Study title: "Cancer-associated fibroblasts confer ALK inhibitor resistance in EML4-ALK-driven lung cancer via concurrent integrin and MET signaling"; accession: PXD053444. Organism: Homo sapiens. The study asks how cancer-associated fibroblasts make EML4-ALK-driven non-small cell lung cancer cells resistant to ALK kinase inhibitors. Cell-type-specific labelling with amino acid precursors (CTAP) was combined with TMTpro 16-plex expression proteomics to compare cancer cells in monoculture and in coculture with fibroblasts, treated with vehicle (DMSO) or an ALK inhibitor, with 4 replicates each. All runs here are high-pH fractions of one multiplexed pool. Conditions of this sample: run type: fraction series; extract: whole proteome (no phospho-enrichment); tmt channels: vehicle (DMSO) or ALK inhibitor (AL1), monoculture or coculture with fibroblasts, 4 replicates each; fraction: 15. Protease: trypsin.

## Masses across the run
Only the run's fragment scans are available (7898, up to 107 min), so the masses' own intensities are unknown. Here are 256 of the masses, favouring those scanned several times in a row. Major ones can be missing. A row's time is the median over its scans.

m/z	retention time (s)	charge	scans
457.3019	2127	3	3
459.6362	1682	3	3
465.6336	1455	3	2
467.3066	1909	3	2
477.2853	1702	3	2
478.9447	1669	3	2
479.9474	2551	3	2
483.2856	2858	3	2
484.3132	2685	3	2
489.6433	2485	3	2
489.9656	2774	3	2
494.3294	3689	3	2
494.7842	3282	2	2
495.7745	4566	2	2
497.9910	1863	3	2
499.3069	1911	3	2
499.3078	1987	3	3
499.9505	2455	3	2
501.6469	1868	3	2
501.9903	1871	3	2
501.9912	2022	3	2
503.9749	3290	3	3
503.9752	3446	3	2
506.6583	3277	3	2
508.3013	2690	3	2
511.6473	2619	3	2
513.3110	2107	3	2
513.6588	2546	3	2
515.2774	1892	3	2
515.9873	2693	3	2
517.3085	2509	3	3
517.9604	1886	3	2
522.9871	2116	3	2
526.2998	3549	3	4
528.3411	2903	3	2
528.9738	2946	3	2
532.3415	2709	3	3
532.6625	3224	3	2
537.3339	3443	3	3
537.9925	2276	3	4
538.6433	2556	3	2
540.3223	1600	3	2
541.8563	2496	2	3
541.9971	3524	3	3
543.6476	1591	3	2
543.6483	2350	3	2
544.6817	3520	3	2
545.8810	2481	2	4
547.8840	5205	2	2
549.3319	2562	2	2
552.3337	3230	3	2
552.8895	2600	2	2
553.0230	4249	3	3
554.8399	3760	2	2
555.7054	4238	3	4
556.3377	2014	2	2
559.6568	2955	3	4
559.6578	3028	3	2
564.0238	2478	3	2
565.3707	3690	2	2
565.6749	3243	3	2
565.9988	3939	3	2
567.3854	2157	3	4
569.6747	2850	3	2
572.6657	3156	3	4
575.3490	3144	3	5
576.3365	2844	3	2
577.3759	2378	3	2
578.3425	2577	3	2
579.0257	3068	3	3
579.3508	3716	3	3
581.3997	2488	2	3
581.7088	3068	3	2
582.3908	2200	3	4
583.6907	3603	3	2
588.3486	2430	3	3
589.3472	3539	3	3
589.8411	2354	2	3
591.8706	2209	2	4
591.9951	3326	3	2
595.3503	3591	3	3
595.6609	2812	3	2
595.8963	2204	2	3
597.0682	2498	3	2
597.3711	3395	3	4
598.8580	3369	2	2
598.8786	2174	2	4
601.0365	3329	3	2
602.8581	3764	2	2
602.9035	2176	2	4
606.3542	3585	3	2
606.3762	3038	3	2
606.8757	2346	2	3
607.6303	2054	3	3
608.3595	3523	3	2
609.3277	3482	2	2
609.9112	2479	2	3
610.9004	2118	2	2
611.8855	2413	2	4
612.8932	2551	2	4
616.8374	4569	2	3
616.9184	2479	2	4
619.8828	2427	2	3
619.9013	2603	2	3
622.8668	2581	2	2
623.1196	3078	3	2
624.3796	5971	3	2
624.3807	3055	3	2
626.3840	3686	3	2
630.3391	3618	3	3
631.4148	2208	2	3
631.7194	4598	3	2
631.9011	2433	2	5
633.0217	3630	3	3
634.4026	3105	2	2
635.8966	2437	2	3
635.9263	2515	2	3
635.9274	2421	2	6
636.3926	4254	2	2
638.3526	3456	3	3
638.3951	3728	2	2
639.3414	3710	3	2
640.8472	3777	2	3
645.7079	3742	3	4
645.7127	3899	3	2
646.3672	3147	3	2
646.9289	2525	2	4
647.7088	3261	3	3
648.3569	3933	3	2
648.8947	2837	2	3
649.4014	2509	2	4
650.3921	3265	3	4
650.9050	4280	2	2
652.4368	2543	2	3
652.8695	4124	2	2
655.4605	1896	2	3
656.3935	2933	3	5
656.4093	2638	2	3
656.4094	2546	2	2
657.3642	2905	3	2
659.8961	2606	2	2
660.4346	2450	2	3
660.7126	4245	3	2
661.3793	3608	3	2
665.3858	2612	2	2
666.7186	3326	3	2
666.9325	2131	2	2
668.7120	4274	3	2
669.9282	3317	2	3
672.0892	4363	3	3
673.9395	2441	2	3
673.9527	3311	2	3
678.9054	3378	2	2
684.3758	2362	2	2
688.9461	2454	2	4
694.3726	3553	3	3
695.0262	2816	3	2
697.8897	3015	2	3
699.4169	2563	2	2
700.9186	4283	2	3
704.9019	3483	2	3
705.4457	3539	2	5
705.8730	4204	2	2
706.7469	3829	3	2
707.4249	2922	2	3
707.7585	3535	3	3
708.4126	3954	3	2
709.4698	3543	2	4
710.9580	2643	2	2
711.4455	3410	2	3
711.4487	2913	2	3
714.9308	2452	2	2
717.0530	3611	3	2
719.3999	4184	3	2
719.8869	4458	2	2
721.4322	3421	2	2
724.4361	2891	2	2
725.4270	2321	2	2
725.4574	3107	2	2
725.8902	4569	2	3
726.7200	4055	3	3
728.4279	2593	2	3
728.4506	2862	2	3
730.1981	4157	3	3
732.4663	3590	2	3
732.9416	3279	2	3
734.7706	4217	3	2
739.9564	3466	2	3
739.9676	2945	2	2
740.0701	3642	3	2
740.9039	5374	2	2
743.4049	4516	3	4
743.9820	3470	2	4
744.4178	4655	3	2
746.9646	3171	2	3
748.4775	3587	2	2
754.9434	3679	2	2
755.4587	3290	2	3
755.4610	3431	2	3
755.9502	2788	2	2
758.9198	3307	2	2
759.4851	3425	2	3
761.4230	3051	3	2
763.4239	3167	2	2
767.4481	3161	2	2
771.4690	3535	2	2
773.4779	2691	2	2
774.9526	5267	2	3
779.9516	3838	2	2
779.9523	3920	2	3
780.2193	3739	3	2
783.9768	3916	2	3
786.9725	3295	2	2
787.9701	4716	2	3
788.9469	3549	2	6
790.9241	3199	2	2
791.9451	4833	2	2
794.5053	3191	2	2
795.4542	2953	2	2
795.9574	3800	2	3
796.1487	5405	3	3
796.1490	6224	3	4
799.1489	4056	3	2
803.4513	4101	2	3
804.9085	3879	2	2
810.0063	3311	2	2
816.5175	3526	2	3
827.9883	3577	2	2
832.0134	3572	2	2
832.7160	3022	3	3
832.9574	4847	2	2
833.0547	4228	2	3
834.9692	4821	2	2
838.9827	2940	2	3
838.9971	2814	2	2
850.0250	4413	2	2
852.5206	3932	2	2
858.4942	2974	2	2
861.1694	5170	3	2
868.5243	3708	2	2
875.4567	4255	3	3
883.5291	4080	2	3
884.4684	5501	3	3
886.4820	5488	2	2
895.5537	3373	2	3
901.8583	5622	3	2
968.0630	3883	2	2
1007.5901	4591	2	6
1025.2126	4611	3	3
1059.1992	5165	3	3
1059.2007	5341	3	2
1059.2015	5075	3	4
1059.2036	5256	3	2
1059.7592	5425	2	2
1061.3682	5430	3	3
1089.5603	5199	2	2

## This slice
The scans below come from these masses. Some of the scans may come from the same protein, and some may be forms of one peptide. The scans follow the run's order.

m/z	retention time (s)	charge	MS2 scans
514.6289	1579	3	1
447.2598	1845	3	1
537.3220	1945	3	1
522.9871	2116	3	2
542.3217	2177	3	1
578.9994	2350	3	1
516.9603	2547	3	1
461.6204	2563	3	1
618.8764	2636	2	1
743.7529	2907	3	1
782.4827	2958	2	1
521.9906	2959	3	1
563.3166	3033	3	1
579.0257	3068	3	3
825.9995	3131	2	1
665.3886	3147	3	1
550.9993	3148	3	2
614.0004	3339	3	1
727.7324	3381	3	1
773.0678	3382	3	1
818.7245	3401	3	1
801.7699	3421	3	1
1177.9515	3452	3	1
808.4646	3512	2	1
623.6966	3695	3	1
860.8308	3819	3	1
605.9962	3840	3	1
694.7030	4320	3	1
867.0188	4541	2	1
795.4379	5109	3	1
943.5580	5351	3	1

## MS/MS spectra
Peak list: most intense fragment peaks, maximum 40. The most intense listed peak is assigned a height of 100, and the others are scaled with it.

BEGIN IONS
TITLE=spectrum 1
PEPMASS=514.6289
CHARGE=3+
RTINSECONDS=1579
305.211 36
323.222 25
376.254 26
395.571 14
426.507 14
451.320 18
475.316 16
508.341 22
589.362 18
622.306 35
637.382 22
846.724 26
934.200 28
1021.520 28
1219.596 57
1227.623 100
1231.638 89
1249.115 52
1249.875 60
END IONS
Top candidate: (tmtpro)-AVNC(cam)REGK(tmtpro) (prob. 0.99)
Protein: Ubiquitin carboxyl-terminal hydrolase 9X (USP9X, Q93008)
Ion assignments: 305.211 whole tag | 376.254 b1 | 451.320 y1 | 475.316 b2 | 508.341 y2 | 589.362 b3 | 637.382 y3

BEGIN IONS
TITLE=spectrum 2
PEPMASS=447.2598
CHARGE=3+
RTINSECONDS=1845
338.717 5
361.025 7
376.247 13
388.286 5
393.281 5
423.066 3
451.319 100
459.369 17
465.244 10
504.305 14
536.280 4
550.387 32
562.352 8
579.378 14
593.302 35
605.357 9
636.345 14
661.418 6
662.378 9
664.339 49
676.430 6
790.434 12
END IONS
Top candidate: (tmtpro)-C(cam)AGAPQK(tmtpro) (prob. 0.99)
Protein: Sulfide:quinone oxidoreductase, mitochondrial (SQOR, Q9Y6N5)
Ion assignments: 338.717 y3^2 | 451.319 y1 | 465.244 b1 | 536.280 b2 | 562.352 y2-NH3 | 579.378 y2 | 593.302 b3 | 636.345 a4 | 664.339 b4 | 676.430 y3

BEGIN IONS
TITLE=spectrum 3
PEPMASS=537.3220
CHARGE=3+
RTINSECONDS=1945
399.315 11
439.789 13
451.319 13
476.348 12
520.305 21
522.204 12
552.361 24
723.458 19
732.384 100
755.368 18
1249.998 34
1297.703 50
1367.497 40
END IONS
Top candidate: (tmtpro)-GTGPDGRITK(tmtpro) (prob. 0.90)
Protein: Dihydrolipoyllysine-residue acetyltransferase component of pyruvate dehydrogenase complex, mitochondrial (DLAT, P10515)
Ion assignments: 439.789 y5^2 | 451.319 y1 | 520.305 b3 | 552.361 y2 | 732.384 b5

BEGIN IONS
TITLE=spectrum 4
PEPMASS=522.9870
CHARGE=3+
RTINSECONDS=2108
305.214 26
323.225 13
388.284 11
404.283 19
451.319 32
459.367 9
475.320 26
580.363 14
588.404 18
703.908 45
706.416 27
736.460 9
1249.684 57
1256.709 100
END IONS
Top candidate: (tmtpro)-VALQDREK(tmtpro) (prob. 0.95)
Protein: Phospholipid-transporting ATPase IH (ATP11A, P98196)
Ion assignments: 305.214 whole tag | 404.283 b1 | 451.319 y1 | 475.320 b2 | 580.363 y2 | 588.404 b3 | 736.460 y3

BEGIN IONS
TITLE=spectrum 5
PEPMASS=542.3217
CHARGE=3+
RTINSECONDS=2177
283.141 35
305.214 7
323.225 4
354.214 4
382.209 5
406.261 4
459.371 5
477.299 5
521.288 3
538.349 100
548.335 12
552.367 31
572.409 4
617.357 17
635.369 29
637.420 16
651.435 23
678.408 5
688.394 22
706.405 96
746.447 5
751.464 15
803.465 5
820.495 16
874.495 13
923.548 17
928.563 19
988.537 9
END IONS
Top candidate: (tmtpro)-TAASAPANVSK(tmtpro) (prob. 0.99)
Protein: RalBP1-associated Eps domain-containing protein 1 (REPS1, Q96D71)
Ion assignments: 283.141 internal PAN | 305.214 whole tag | 382.209 internal PANV | 406.261 b1 | 477.299 b2 | 538.349 y2 | 548.335 b3 | 617.357 b4-H2O | 635.369 b4 | 637.420 y3 | 678.408 a5 | 688.394 b5-H2O | 706.405 b5 | 751.464 y4 | 803.465 b6 | 874.495 b7 | 988.537 b8

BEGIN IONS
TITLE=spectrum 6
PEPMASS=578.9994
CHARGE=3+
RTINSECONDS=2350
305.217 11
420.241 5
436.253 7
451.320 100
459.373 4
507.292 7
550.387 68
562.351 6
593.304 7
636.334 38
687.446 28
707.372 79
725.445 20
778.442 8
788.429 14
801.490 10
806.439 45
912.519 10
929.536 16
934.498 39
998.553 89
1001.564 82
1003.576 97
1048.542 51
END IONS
Top candidate: (tmtpro)-MAEAVQNHVK(tmtpro) (prob. 0.99)
Protein: Thioredoxin reductase 2, mitochondrial (TXNRD2, Q9NNW7)
Ion assignments: 436.253 b1 | 451.320 y1 | 507.292 b2 | 550.387 y2 | 593.304 b8^2 | 636.334 b3 | 687.446 y3 | 707.372 b4 | 778.442 a5 | 788.429 b5-H2O | 801.490 y4 | 806.439 b5 | 912.519 y5-NH3 | 934.498 b6 | 1048.542 b7

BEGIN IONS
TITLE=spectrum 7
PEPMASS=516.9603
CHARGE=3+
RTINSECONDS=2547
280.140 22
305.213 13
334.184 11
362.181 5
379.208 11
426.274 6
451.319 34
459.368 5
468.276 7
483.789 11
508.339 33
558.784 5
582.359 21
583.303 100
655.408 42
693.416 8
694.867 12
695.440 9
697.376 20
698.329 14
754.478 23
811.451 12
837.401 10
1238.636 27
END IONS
Top candidate: (tmtpro)-YDDRLMK(tmtpro) (prob. 0.99)
Protein: Uveal autoantigen with coiled-coil domains and ankyrin repeats (UACA, Q9BZF9)
Ion assignments: 305.213 whole tag | 426.274 y4^2 | 451.319 y1 | 468.276 b1 | 483.789 y5^2 | 582.359 y2 | 583.303 b2 | 695.440 y3 | 698.329 b3 | 837.401 b4-NH3

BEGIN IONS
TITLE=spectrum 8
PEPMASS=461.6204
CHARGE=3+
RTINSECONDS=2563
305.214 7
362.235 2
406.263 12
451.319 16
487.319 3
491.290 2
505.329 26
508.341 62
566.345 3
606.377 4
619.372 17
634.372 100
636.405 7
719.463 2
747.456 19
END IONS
Top candidate: (tmtpro)-TVELQGK(tmtpro) (prob. 0.99)
Protein: Ras-related protein Rab-10 (RAB10, P61026)
Ion assignments: 305.214 whole tag | 406.263 b1 | 451.319 y1 | 487.319 b2-H2O | 505.329 b2 | 508.341 y2 | 606.377 a3 | 619.372 y3-NH3 | 634.372 b3 | 636.405 y3 | 719.463 a4 | 747.456 b4

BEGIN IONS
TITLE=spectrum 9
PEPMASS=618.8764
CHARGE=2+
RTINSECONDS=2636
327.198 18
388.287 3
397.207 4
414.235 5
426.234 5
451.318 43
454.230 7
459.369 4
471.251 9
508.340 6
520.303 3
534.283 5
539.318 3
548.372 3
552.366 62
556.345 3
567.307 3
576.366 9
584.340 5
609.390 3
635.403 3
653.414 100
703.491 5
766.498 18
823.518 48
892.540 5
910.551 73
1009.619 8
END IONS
Top candidate: INVSGLTTK(tmtpro) (prob. 0.99)
Protein: Aspartate aminotransferase, cytoplasmic (GOT1, P17174)
Ion assignments: 327.198 b3 | 397.207 b4-NH3 | 414.235 b4 | 451.318 y1 | 454.230 b5-NH3 | 471.251 b5 | 552.366 y2 | 556.345 a6 | 567.307 b6-NH3 | 584.340 b6 | 635.403 y3-H2O | 653.414 y3 | 766.498 y4 | 823.518 y5 | 892.540 y6-H2O | 910.551 y6 | 1009.619 y7

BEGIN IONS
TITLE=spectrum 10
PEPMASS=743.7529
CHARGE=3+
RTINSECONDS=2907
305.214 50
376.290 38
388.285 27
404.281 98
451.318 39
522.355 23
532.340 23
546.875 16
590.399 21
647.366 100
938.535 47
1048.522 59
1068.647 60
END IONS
Top candidate: (tmtpro)-VQDSNAEILANYRK(tmtpro) (prob. 0.90)
Protein: Uveal autoantigen with coiled-coil domains and ankyrin repeats (UACA, Q9BZF9)
Ion assignments: 305.214 whole tag | 376.290 a1 | 404.281 b1 | 451.318 y1 | 532.340 b2 | 647.366 b3 | 938.535 y5-NH3 | 1048.522 b7 | 1068.647 y6

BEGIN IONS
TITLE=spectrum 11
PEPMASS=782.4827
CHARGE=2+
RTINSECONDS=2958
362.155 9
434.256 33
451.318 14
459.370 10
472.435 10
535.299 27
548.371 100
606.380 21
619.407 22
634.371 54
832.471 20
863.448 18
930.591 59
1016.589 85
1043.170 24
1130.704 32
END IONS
Top candidate: (tmtpro)-ETVPTLAPK(tmtpro) (prob. 0.99)
Protein: PEST proteolytic signal-containing nuclear protein (PCNP, Q8WW12)
Ion assignments: 434.256 b1 | 451.318 y1 | 535.299 b2 | 548.371 y2 | 606.380 a3 | 619.407 y3 | 634.371 b3 | 832.471 b5 | 930.591 y6 | 1016.589 b7 | 1130.704 y8

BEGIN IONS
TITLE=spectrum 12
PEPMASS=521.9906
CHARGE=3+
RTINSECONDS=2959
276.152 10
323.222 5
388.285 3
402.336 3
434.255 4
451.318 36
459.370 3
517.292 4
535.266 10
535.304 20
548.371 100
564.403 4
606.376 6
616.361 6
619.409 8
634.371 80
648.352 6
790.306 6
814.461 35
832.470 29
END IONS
Same neutral mass as scan 11, at another charge and at about the same time. Recurring here: scan 11's b1, b2, b3, b5, y1, y2 and y3.
Top candidate: (tmtpro)-ETVPTLAPK(tmtpro) (prob. 0.99)
Protein: PEST proteolytic signal-containing nuclear protein (PCNP, Q8WW12)
Ion assignments: 434.255 b1 | 451.318 y1 | 517.292 b2-H2O | 535.304 b2 | 548.371 y2 | 606.376 a3 | 616.361 b3-H2O | 619.409 y3 | 634.371 b3 | 814.461 b5-H2O | 832.470 b5

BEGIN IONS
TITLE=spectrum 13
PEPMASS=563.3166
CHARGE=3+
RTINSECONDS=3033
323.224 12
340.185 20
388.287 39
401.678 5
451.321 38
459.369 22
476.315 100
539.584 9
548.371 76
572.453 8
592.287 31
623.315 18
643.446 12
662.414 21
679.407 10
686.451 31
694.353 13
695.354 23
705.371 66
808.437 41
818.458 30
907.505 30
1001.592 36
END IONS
Top candidate: no peptide assigned

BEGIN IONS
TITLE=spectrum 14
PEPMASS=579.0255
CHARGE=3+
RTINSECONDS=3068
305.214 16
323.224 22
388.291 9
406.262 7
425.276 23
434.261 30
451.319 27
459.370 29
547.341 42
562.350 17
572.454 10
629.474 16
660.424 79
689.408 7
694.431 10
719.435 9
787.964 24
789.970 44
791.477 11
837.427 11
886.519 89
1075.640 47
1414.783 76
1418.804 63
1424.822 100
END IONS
Top candidate: (tmtpro)-ELLPEIREK(tmtpro) (prob. 0.99)
Protein: Nuclear autoantigenic sperm protein (NASP, P49321)
Ion assignments: 305.214 whole tag | 406.262 a1 | 425.276 y4^2 | 451.319 y1 | 547.341 b2 | 562.350 y2-H2O | 660.424 b3 | 719.435 y3-NH3 | 886.519 b5 | 1075.640 y6

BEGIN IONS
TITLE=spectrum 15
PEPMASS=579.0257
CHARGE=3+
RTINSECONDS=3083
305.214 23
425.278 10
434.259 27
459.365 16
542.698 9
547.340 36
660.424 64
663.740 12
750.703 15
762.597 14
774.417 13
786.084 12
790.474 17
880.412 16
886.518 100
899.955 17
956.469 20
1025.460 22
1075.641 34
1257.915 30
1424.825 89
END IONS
Same precursor as scan 14 and at about the same time. Shared peaks include scan 14's b2, b3, b5, y4^2 and y6.
Top candidate: (tmtpro)-ELLPEIREK(tmtpro) (prob. 0.95)
Protein: Nuclear autoantigenic sperm protein (NASP, P49321)
Ion assignments: 305.214 whole tag | 425.278 y4^2 | 434.259 b1 | 547.340 b2 | 660.424 b3 | 886.518 b5 | 1075.641 y6

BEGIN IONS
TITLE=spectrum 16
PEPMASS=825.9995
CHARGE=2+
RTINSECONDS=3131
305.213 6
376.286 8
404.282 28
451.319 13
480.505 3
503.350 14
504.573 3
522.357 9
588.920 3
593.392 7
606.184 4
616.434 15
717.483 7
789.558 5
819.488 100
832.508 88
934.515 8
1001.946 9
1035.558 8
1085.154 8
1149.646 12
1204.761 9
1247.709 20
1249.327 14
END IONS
Top candidate: (tmtpro)-VVLTDPEAAK(tmtpro) (prob. 0.99)
Protein: Lysosomal acid glucosylceramidase (GBA1, P04062)
Ion assignments: 305.213 whole tag | 376.286 a1 | 404.282 b1 | 451.319 y1 | 503.350 b2 | 522.357 y2 | 593.392 y3 | 616.434 b3 | 717.483 b4 | 819.488 y5 | 832.508 b5 | 934.515 y6 | 1035.558 y7 | 1247.709 y9

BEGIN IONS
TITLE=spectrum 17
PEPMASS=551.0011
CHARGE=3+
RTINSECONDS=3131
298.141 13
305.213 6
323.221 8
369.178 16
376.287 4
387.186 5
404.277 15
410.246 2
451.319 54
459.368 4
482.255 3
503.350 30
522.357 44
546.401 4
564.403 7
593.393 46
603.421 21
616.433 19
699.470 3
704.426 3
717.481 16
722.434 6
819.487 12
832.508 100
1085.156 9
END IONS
The same neutral mass as scan 16, at another charge and at about the same time. The peaks in common include that scan's b2, b3, b4, b5, y1, y2, y3 and y5.
Top candidate: (tmtpro)-VVLTDPEAAK(tmtpro) (prob. 0.99)
Protein: Lysosomal acid glucosylceramidase (GBA1, P04062)
Ion assignments: 298.141 internal PEA | 305.213 whole tag | 369.178 internal PEAA | 376.287 a1 | 404.277 b1 | 410.246 y5^2 | 451.319 y1 | 503.350 b2 | 522.357 y2 | 593.393 y3 | 616.433 b3 | 699.470 b4-H2O | 704.426 y4-H2O | 717.481 b4 | 722.434 y4 | 819.487 y5 | 832.508 b5

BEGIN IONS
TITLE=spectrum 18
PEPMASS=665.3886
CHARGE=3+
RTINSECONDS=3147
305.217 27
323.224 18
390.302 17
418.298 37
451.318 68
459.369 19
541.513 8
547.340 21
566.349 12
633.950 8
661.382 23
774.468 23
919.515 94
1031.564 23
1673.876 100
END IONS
Top candidate: (tmtpro)-IENLQEQLRDK(tmtpro) (prob. 0.99)
Protein: ELKS/Rab6-interacting/CAST family member 1 (ERC1, Q8IUD2) (or a close relative)
Ion assignments: 390.302 a1 | 418.298 b1 | 451.318 y1 | 547.340 b2 | 566.349 y2 | 661.382 b3 | 774.468 b4 | 1031.564 b6

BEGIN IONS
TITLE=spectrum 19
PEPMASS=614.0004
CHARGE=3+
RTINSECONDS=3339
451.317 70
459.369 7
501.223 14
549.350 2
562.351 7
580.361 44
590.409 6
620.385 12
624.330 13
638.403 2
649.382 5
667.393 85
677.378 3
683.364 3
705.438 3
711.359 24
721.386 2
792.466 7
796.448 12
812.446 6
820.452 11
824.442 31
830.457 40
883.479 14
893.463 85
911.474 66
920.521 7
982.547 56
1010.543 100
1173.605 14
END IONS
Top candidate: (ac)-AC(cam)ARPLISVYSEK(tmtpro) (prob. 0.99)
Protein: Large ribosomal subunit protein uL4 (RPL4, P36578)
Ion assignments: 451.317 y1 | 501.223 b4 | 562.351 y2-H2O | 580.361 y2 | 649.382 y3-H2O | 667.393 y3 | 683.364 a6 | 711.359 b6 | 796.448 a7 | 812.446 y4-H2O | 824.442 b7 | 830.457 y4 | 883.479 a8 | 893.463 b8-H2O | 911.474 b8 | 982.547 a9 | 1010.543 b9 | 1173.605 b10

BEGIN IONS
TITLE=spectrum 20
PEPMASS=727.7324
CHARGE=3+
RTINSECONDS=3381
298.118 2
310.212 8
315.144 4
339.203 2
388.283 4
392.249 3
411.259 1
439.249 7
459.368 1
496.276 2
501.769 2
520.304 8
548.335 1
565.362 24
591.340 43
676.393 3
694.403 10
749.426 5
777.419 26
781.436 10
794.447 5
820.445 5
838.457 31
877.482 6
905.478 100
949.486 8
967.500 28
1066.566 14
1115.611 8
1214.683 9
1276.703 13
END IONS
Top candidate: (tmtpro)-SQAWQPLVEGSENK(tmtpro) (prob. 0.99)
Protein: Supervillin (SVIL, O95425)
Ion assignments: 310.212 internal PLV | 315.144 internal WQ | 339.203 internal QPL | 392.249 b1 | 496.276 internal PLVEG | 520.304 b2 | 548.335 y2-NH3 | 565.362 y2 | 591.340 b3 | 676.393 y3-H2O | 694.403 y3 | 749.426 a4 | 777.419 b4 | 781.436 y4 | 820.445 y5-H2O | 838.457 y5 | 877.482 a5 | 905.478 b5 | 949.486 y6-H2O | 967.500 y6 | 1066.566 y7 | 1115.611 b7 | 1214.683 b8 | 1276.703 y9

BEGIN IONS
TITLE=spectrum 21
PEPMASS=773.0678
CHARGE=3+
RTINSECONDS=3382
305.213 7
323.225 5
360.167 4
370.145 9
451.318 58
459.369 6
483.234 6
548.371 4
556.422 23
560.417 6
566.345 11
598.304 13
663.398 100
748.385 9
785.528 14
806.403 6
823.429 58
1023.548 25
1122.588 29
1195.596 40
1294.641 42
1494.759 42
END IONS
Top candidate: (tmtpro)-NFRVSDGDWIC(cam)PDK(tmtpro) (prob. 0.90)
Protein: Zinc finger Ran-binding domain-containing protein 2 (ZRANB2, O95218)
Ion assignments: 305.213 whole tag | 451.318 y1 | 566.345 y2 | 598.304 b8^2 | 663.398 y3 | 806.403 y4-NH3 | 823.429 y4 | 1023.548 b6 | 1122.588 y6 | 1195.596 b8 | 1294.641 y8 | 1494.759 b10

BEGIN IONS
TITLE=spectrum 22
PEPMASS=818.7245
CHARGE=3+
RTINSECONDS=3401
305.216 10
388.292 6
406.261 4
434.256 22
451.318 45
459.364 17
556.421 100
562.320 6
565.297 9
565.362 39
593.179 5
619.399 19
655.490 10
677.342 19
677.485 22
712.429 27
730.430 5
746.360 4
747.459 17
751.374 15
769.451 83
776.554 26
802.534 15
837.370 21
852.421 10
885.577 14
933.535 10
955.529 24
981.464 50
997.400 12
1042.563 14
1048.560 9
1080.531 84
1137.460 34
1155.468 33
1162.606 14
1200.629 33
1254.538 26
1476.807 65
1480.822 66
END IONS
Top candidate: (tmtpro)-QEDC(cam)C(cam)GTVGTSWGFNK(tmtpro) (prob. 0.98)
Protein: Latent-transforming growth factor beta-binding protein 1 (LTBP1, Q14766)
Ion assignments: 305.216 whole tag | 451.318 y1 | 565.362 y2 | 677.342 b3 | 712.429 y3 | 769.451 y4 | 837.370 b4 | 955.529 y5 | 997.400 b5 | 1042.563 y6 | 1137.460 b7-H2O | 1155.468 b7 | 1200.629 y8 | 1254.538 b8

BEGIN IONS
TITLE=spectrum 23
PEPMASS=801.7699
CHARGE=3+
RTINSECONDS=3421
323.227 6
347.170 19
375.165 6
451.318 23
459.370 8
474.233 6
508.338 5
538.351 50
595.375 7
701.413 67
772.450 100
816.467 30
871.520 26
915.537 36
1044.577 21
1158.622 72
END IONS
Top candidate: NGRLVYLVENPGGYVAYSK(tmtpro) (prob. 0.99)
Protein: Transferrin receptor protein 1 (TFRC, P02786)
Ion assignments: 375.165 internal PGGY | 451.318 y1 | 474.233 internal PGGYV | 538.351 y2 | 701.413 y3 | 772.450 y4 | 816.467 b7 | 871.520 y5 | 915.537 b8 | 1044.577 b9 | 1158.622 b10

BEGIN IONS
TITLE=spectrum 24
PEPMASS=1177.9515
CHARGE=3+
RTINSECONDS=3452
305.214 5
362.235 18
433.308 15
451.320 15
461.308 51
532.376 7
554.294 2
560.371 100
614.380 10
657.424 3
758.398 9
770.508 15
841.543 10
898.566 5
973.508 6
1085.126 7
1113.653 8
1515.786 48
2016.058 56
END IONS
Top candidate: (tmtpro)-GVVPLAGTDGETTTQGLDGLSERC(cam)AQYK(tmtpro) (prob. 0.30)
Protein: Fructose-bisphosphate aldolase C (ALDOC, P09972), if the peptide is right
Ion assignments: 305.214 whole tag | 362.235 b1 | 433.308 a2 | 451.320 y1 | 461.308 b2 | 532.376 a3 | 560.371 b3 | 614.380 y2 | 657.424 b4 | 758.398 y10^2 | 770.508 b5 | 841.543 b6 | 898.566 b7 | 973.508 y5 | 1515.786 y10

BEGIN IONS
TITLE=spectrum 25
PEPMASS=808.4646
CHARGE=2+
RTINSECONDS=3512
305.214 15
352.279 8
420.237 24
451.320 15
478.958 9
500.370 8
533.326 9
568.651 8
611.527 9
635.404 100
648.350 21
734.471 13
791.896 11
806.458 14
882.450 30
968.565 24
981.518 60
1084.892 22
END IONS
Top candidate: (tmtpro)-DIDSFVPSK(tmtpro) (prob. 0.99)
Protein: Dihydrolipoyllysine-residue acetyltransferase component of pyruvate dehydrogenase complex, mitochondrial (DLAT, P10515)
Ion assignments: 305.214 whole tag | 420.237 b1 | 451.320 y1 | 533.326 b2 | 635.404 y3 | 648.350 b3 | 734.471 y4 | 882.450 b5 | 968.565 y6 | 981.518 b6

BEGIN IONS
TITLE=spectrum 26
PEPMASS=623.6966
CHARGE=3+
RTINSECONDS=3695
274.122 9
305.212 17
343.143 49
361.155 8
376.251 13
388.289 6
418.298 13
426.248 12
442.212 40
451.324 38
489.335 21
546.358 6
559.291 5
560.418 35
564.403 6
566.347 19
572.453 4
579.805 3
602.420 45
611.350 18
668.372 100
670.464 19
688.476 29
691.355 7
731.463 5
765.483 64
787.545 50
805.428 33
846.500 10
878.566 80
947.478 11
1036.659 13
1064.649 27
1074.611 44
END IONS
Top candidate: (tmtpro)-ALIYLWHGC(cam)K(tmtpro) (prob. 0.99)
Protein: Supervillin (SVIL, O95425)
Ion assignments: 305.212 whole tag | 376.251 b1 | 451.324 y1 | 489.335 b2 | 602.420 b3 | 611.350 y2 | 668.372 y3 | 765.483 b4 | 805.428 y4 | 878.566 b5 | 1064.649 b6

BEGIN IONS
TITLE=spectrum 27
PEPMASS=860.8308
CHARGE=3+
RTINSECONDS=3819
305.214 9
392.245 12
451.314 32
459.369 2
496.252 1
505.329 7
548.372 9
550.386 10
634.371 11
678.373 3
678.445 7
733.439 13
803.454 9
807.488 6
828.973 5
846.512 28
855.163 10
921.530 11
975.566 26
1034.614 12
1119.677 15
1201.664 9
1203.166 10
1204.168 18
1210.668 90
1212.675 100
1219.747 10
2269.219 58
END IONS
Top candidate: (tmtpro)-SIEVIENRMAVLNEQVK(tmtpro) (prob. 0.99)
Protein: Nuclear autoantigenic sperm protein (NASP, P49321)
Ion assignments: 305.214 whole tag | 392.245 b1 | 451.314 y1 | 505.329 b2 | 550.386 y2 | 634.371 b3 | 678.445 y3 | 733.439 b4 | 803.454 y11^2 | 807.488 y4 | 921.530 y5 | 975.566 b6 | 1034.614 y6

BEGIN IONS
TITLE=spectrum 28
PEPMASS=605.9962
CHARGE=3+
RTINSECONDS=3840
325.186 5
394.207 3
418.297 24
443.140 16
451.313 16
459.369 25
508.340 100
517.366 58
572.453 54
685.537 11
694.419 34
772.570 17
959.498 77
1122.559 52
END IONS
Top candidate: (tmtpro)-LVPDDDYWGK(tmtpro) (prob. 0.99)
Protein: Supervillin (SVIL, O95425)
Ion assignments: 418.297 b1 | 443.140 internal PDDD | 508.340 y2 | 517.366 b2 | 694.419 y3 | 959.498 b6 | 1122.559 b7

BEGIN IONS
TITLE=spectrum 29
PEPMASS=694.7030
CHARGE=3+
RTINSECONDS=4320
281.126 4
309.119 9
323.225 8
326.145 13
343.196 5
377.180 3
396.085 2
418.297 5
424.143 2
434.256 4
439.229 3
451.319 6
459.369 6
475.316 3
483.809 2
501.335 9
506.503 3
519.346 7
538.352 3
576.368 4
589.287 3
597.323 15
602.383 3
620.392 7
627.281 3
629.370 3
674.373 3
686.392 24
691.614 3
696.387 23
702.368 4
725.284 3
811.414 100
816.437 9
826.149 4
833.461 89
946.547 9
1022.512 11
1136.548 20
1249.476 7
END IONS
Top candidate: (tmtpro)-EYVDPNNIFGNRNLL (prob. 0.99)
Protein: Alkyldihydroxyacetonephosphate synthase, peroxisomal (AGPS, O00116)
Ion assignments: 326.145 internal PNN | 434.256 b1 | 439.229 internal PNNI | 597.323 b2 | 629.370 y5 | 686.392 y6 | 696.387 b3 | 811.414 b4 | 816.437 y7-NH3 | 833.461 y7 | 946.547 y8 | 1022.512 b6 | 1136.548 b7

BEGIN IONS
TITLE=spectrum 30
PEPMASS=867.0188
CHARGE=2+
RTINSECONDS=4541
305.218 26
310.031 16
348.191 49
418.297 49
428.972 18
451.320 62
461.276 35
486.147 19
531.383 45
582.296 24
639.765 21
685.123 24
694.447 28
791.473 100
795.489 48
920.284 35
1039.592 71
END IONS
Top candidate: (tmtpro)-LLYTFPGWK(tmtpro) (prob. 0.99)
Protein: WD repeat-containing protein 36 (WDR36, Q8NI36)
Ion assignments: 418.297 b1 | 451.320 y1 | 531.383 b2 | 694.447 b3 | 791.473 y4 | 795.489 b4 | 1039.592 y6

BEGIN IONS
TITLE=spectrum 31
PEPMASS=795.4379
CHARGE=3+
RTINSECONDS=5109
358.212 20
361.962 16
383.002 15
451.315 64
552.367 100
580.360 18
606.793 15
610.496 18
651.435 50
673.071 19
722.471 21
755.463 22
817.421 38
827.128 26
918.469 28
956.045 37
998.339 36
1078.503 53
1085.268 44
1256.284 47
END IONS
Top candidate: (tmtpro)-FSFMTC(cam)PFILNAVTK(tmtpro) (prob. 0.99)
Protein: Ubiquitin-protein ligase E3A (UBE3A, Q05086)
Ion assignments: 358.212 internal PFI | 451.315 y1 | 552.367 y2 | 651.435 y3 | 722.471 y4 | 817.421 b4 | 918.469 b5 | 1078.503 b6

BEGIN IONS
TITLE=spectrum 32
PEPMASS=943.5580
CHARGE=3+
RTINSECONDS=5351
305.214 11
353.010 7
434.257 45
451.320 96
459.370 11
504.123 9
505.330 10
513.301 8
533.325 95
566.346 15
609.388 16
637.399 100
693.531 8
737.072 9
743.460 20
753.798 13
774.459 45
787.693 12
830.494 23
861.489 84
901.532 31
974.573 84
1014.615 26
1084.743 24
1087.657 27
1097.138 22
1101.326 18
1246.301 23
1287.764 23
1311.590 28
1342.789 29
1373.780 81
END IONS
Top candidate: (tmtpro)-EVPLSALTNILSAQLISHWK(tmtpro) (prob. 0.99)
Protein: Plasminogen activator inhibitor 1 (SERPINE1, P05121)
Ion assignments: 305.214 whole tag | 434.257 b1 | 451.320 y1 | 505.330 a2 | 533.325 b2 | 637.399 y2 | 743.460 b4 | 774.459 y3 | 830.494 b5 | 861.489 y4 | 901.532 b6 | 974.573 y5 | 1014.615 b7 | 1087.657 y6 | 1342.789 b10 | 1373.780 y9

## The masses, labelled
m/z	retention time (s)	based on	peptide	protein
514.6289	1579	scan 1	(tmtpro)-AVNC(cam)REGK(tmtpro)	USP9X
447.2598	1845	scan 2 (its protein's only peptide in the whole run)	(tmtpro)-C(cam)AGAPQK(tmtpro)	SQOR (rests on one peptide)
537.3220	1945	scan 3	(tmtpro)-GTGPDGRITK(tmtpro)	DLAT
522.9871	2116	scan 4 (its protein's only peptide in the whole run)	(tmtpro)-VALQDREK(tmtpro)	ATP11A (rests on one peptide)
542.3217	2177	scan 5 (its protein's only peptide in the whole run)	(tmtpro)-TAASAPANVSK(tmtpro)	REPS1 (rests on one peptide)
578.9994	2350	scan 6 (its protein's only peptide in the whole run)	(tmtpro)-MAEAVQNHVK(tmtpro)	TXNRD2 (rests on one peptide)
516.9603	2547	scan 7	(tmtpro)-YDDRLMK(tmtpro)	UACA
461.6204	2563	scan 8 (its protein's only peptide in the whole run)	(tmtpro)-TVELQGK(tmtpro)	RAB10 (rests on one peptide)
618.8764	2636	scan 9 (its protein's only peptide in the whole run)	INVSGLTTK(tmtpro)	GOT1 (rests on one peptide)
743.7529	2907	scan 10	(tmtpro)-VQDSNAEILANYRK(tmtpro)	UACA
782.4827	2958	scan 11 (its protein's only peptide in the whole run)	(tmtpro)-ETVPTLAPK(tmtpro)	PCNP (rests on one peptide)
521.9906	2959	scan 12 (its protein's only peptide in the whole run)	(tmtpro)-ETVPTLAPK(tmtpro)	PCNP (rests on one peptide)
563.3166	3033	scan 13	unlabelled	-
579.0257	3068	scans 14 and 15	(tmtpro)-ELLPEIREK(tmtpro)	NASP
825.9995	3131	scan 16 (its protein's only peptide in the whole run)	(tmtpro)-VVLTDPEAAK(tmtpro)	GBA1 (rests on one peptide)
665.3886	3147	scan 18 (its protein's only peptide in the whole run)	(tmtpro)-IENLQEQLRDK(tmtpro)	ERC1 (or a close relative) (rests on one peptide)
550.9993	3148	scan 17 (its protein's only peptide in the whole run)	(tmtpro)-VVLTDPEAAK(tmtpro)	GBA1 (rests on one peptide)
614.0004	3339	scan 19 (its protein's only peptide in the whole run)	(ac)-AC(cam)ARPLISVYSEK(tmtpro)	RPL4 (rests on one peptide)
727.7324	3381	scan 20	(tmtpro)-SQAWQPLVEGSENK(tmtpro)	SVIL
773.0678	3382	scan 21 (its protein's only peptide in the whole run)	(tmtpro)-NFRVSDGDWIC(cam)PDK(tmtpro)	ZRANB2 (rests on one peptide)
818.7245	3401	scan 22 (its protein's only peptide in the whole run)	(tmtpro)-QEDC(cam)C(cam)GTVGTSWGFNK(tmtpro)	LTBP1 (rests on one peptide)
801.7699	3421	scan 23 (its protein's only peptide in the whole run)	NGRLVYLVENPGGYVAYSK(tmtpro)	TFRC (rests on one peptide)
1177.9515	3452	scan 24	(tmtpro)-GVVPLAGTDGETTTQGLDGLSERC(cam)AQYK(tmtpro) (only a guess)	ALDOC, if the peptide is right
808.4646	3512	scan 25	(tmtpro)-DIDSFVPSK(tmtpro)	DLAT
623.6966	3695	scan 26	(tmtpro)-ALIYLWHGC(cam)K(tmtpro)	SVIL
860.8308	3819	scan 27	(tmtpro)-SIEVIENRMAVLNEQVK(tmtpro)	NASP
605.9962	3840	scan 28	(tmtpro)-LVPDDDYWGK(tmtpro)	SVIL
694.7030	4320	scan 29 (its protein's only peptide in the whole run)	(tmtpro)-EYVDPNNIFGNRNLL	AGPS (rests on one peptide)
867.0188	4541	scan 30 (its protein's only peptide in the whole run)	(tmtpro)-LLYTFPGWK(tmtpro)	WDR36 (rests on one peptide)
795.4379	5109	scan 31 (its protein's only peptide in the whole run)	(tmtpro)-FSFMTC(cam)PFILNAVTK(tmtpro)	UBE3A (rests on one peptide)
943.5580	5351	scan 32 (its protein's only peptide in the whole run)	(tmtpro)-EVPLSALTNILSAQLISHWK(tmtpro)	SERPINE1 (rests on one peptide)

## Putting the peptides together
- Scans 3 and 25: 2 peptides of Dihydrolipoyllysine-residue acetyltransferase component of pyruvate dehydrogenase complex, mitochondrial (DLAT, P10515). These scans cover residues 377-386 and 388-396 of its 647 residues.
- Scans 7 and 10: 2 peptides of Uveal autoantigen with coiled-coil domains and ankyrin repeats (UACA, Q9BZF9). These scans cover residues 34-40 and 942-955 of its 1416 residues.
- Scans 14, 15 and 27: 2 peptides of Nuclear autoantigenic sperm protein (NASP, P49321). These scans cover residues 610-626 and 644-652 of its 788 residues.
- Scans 20, 26 and 28: 3 peptides of Supervillin (SVIL, O95425). These scans cover residues 928-941, 1573-1582 and 1920-1929 of its 2214 residues.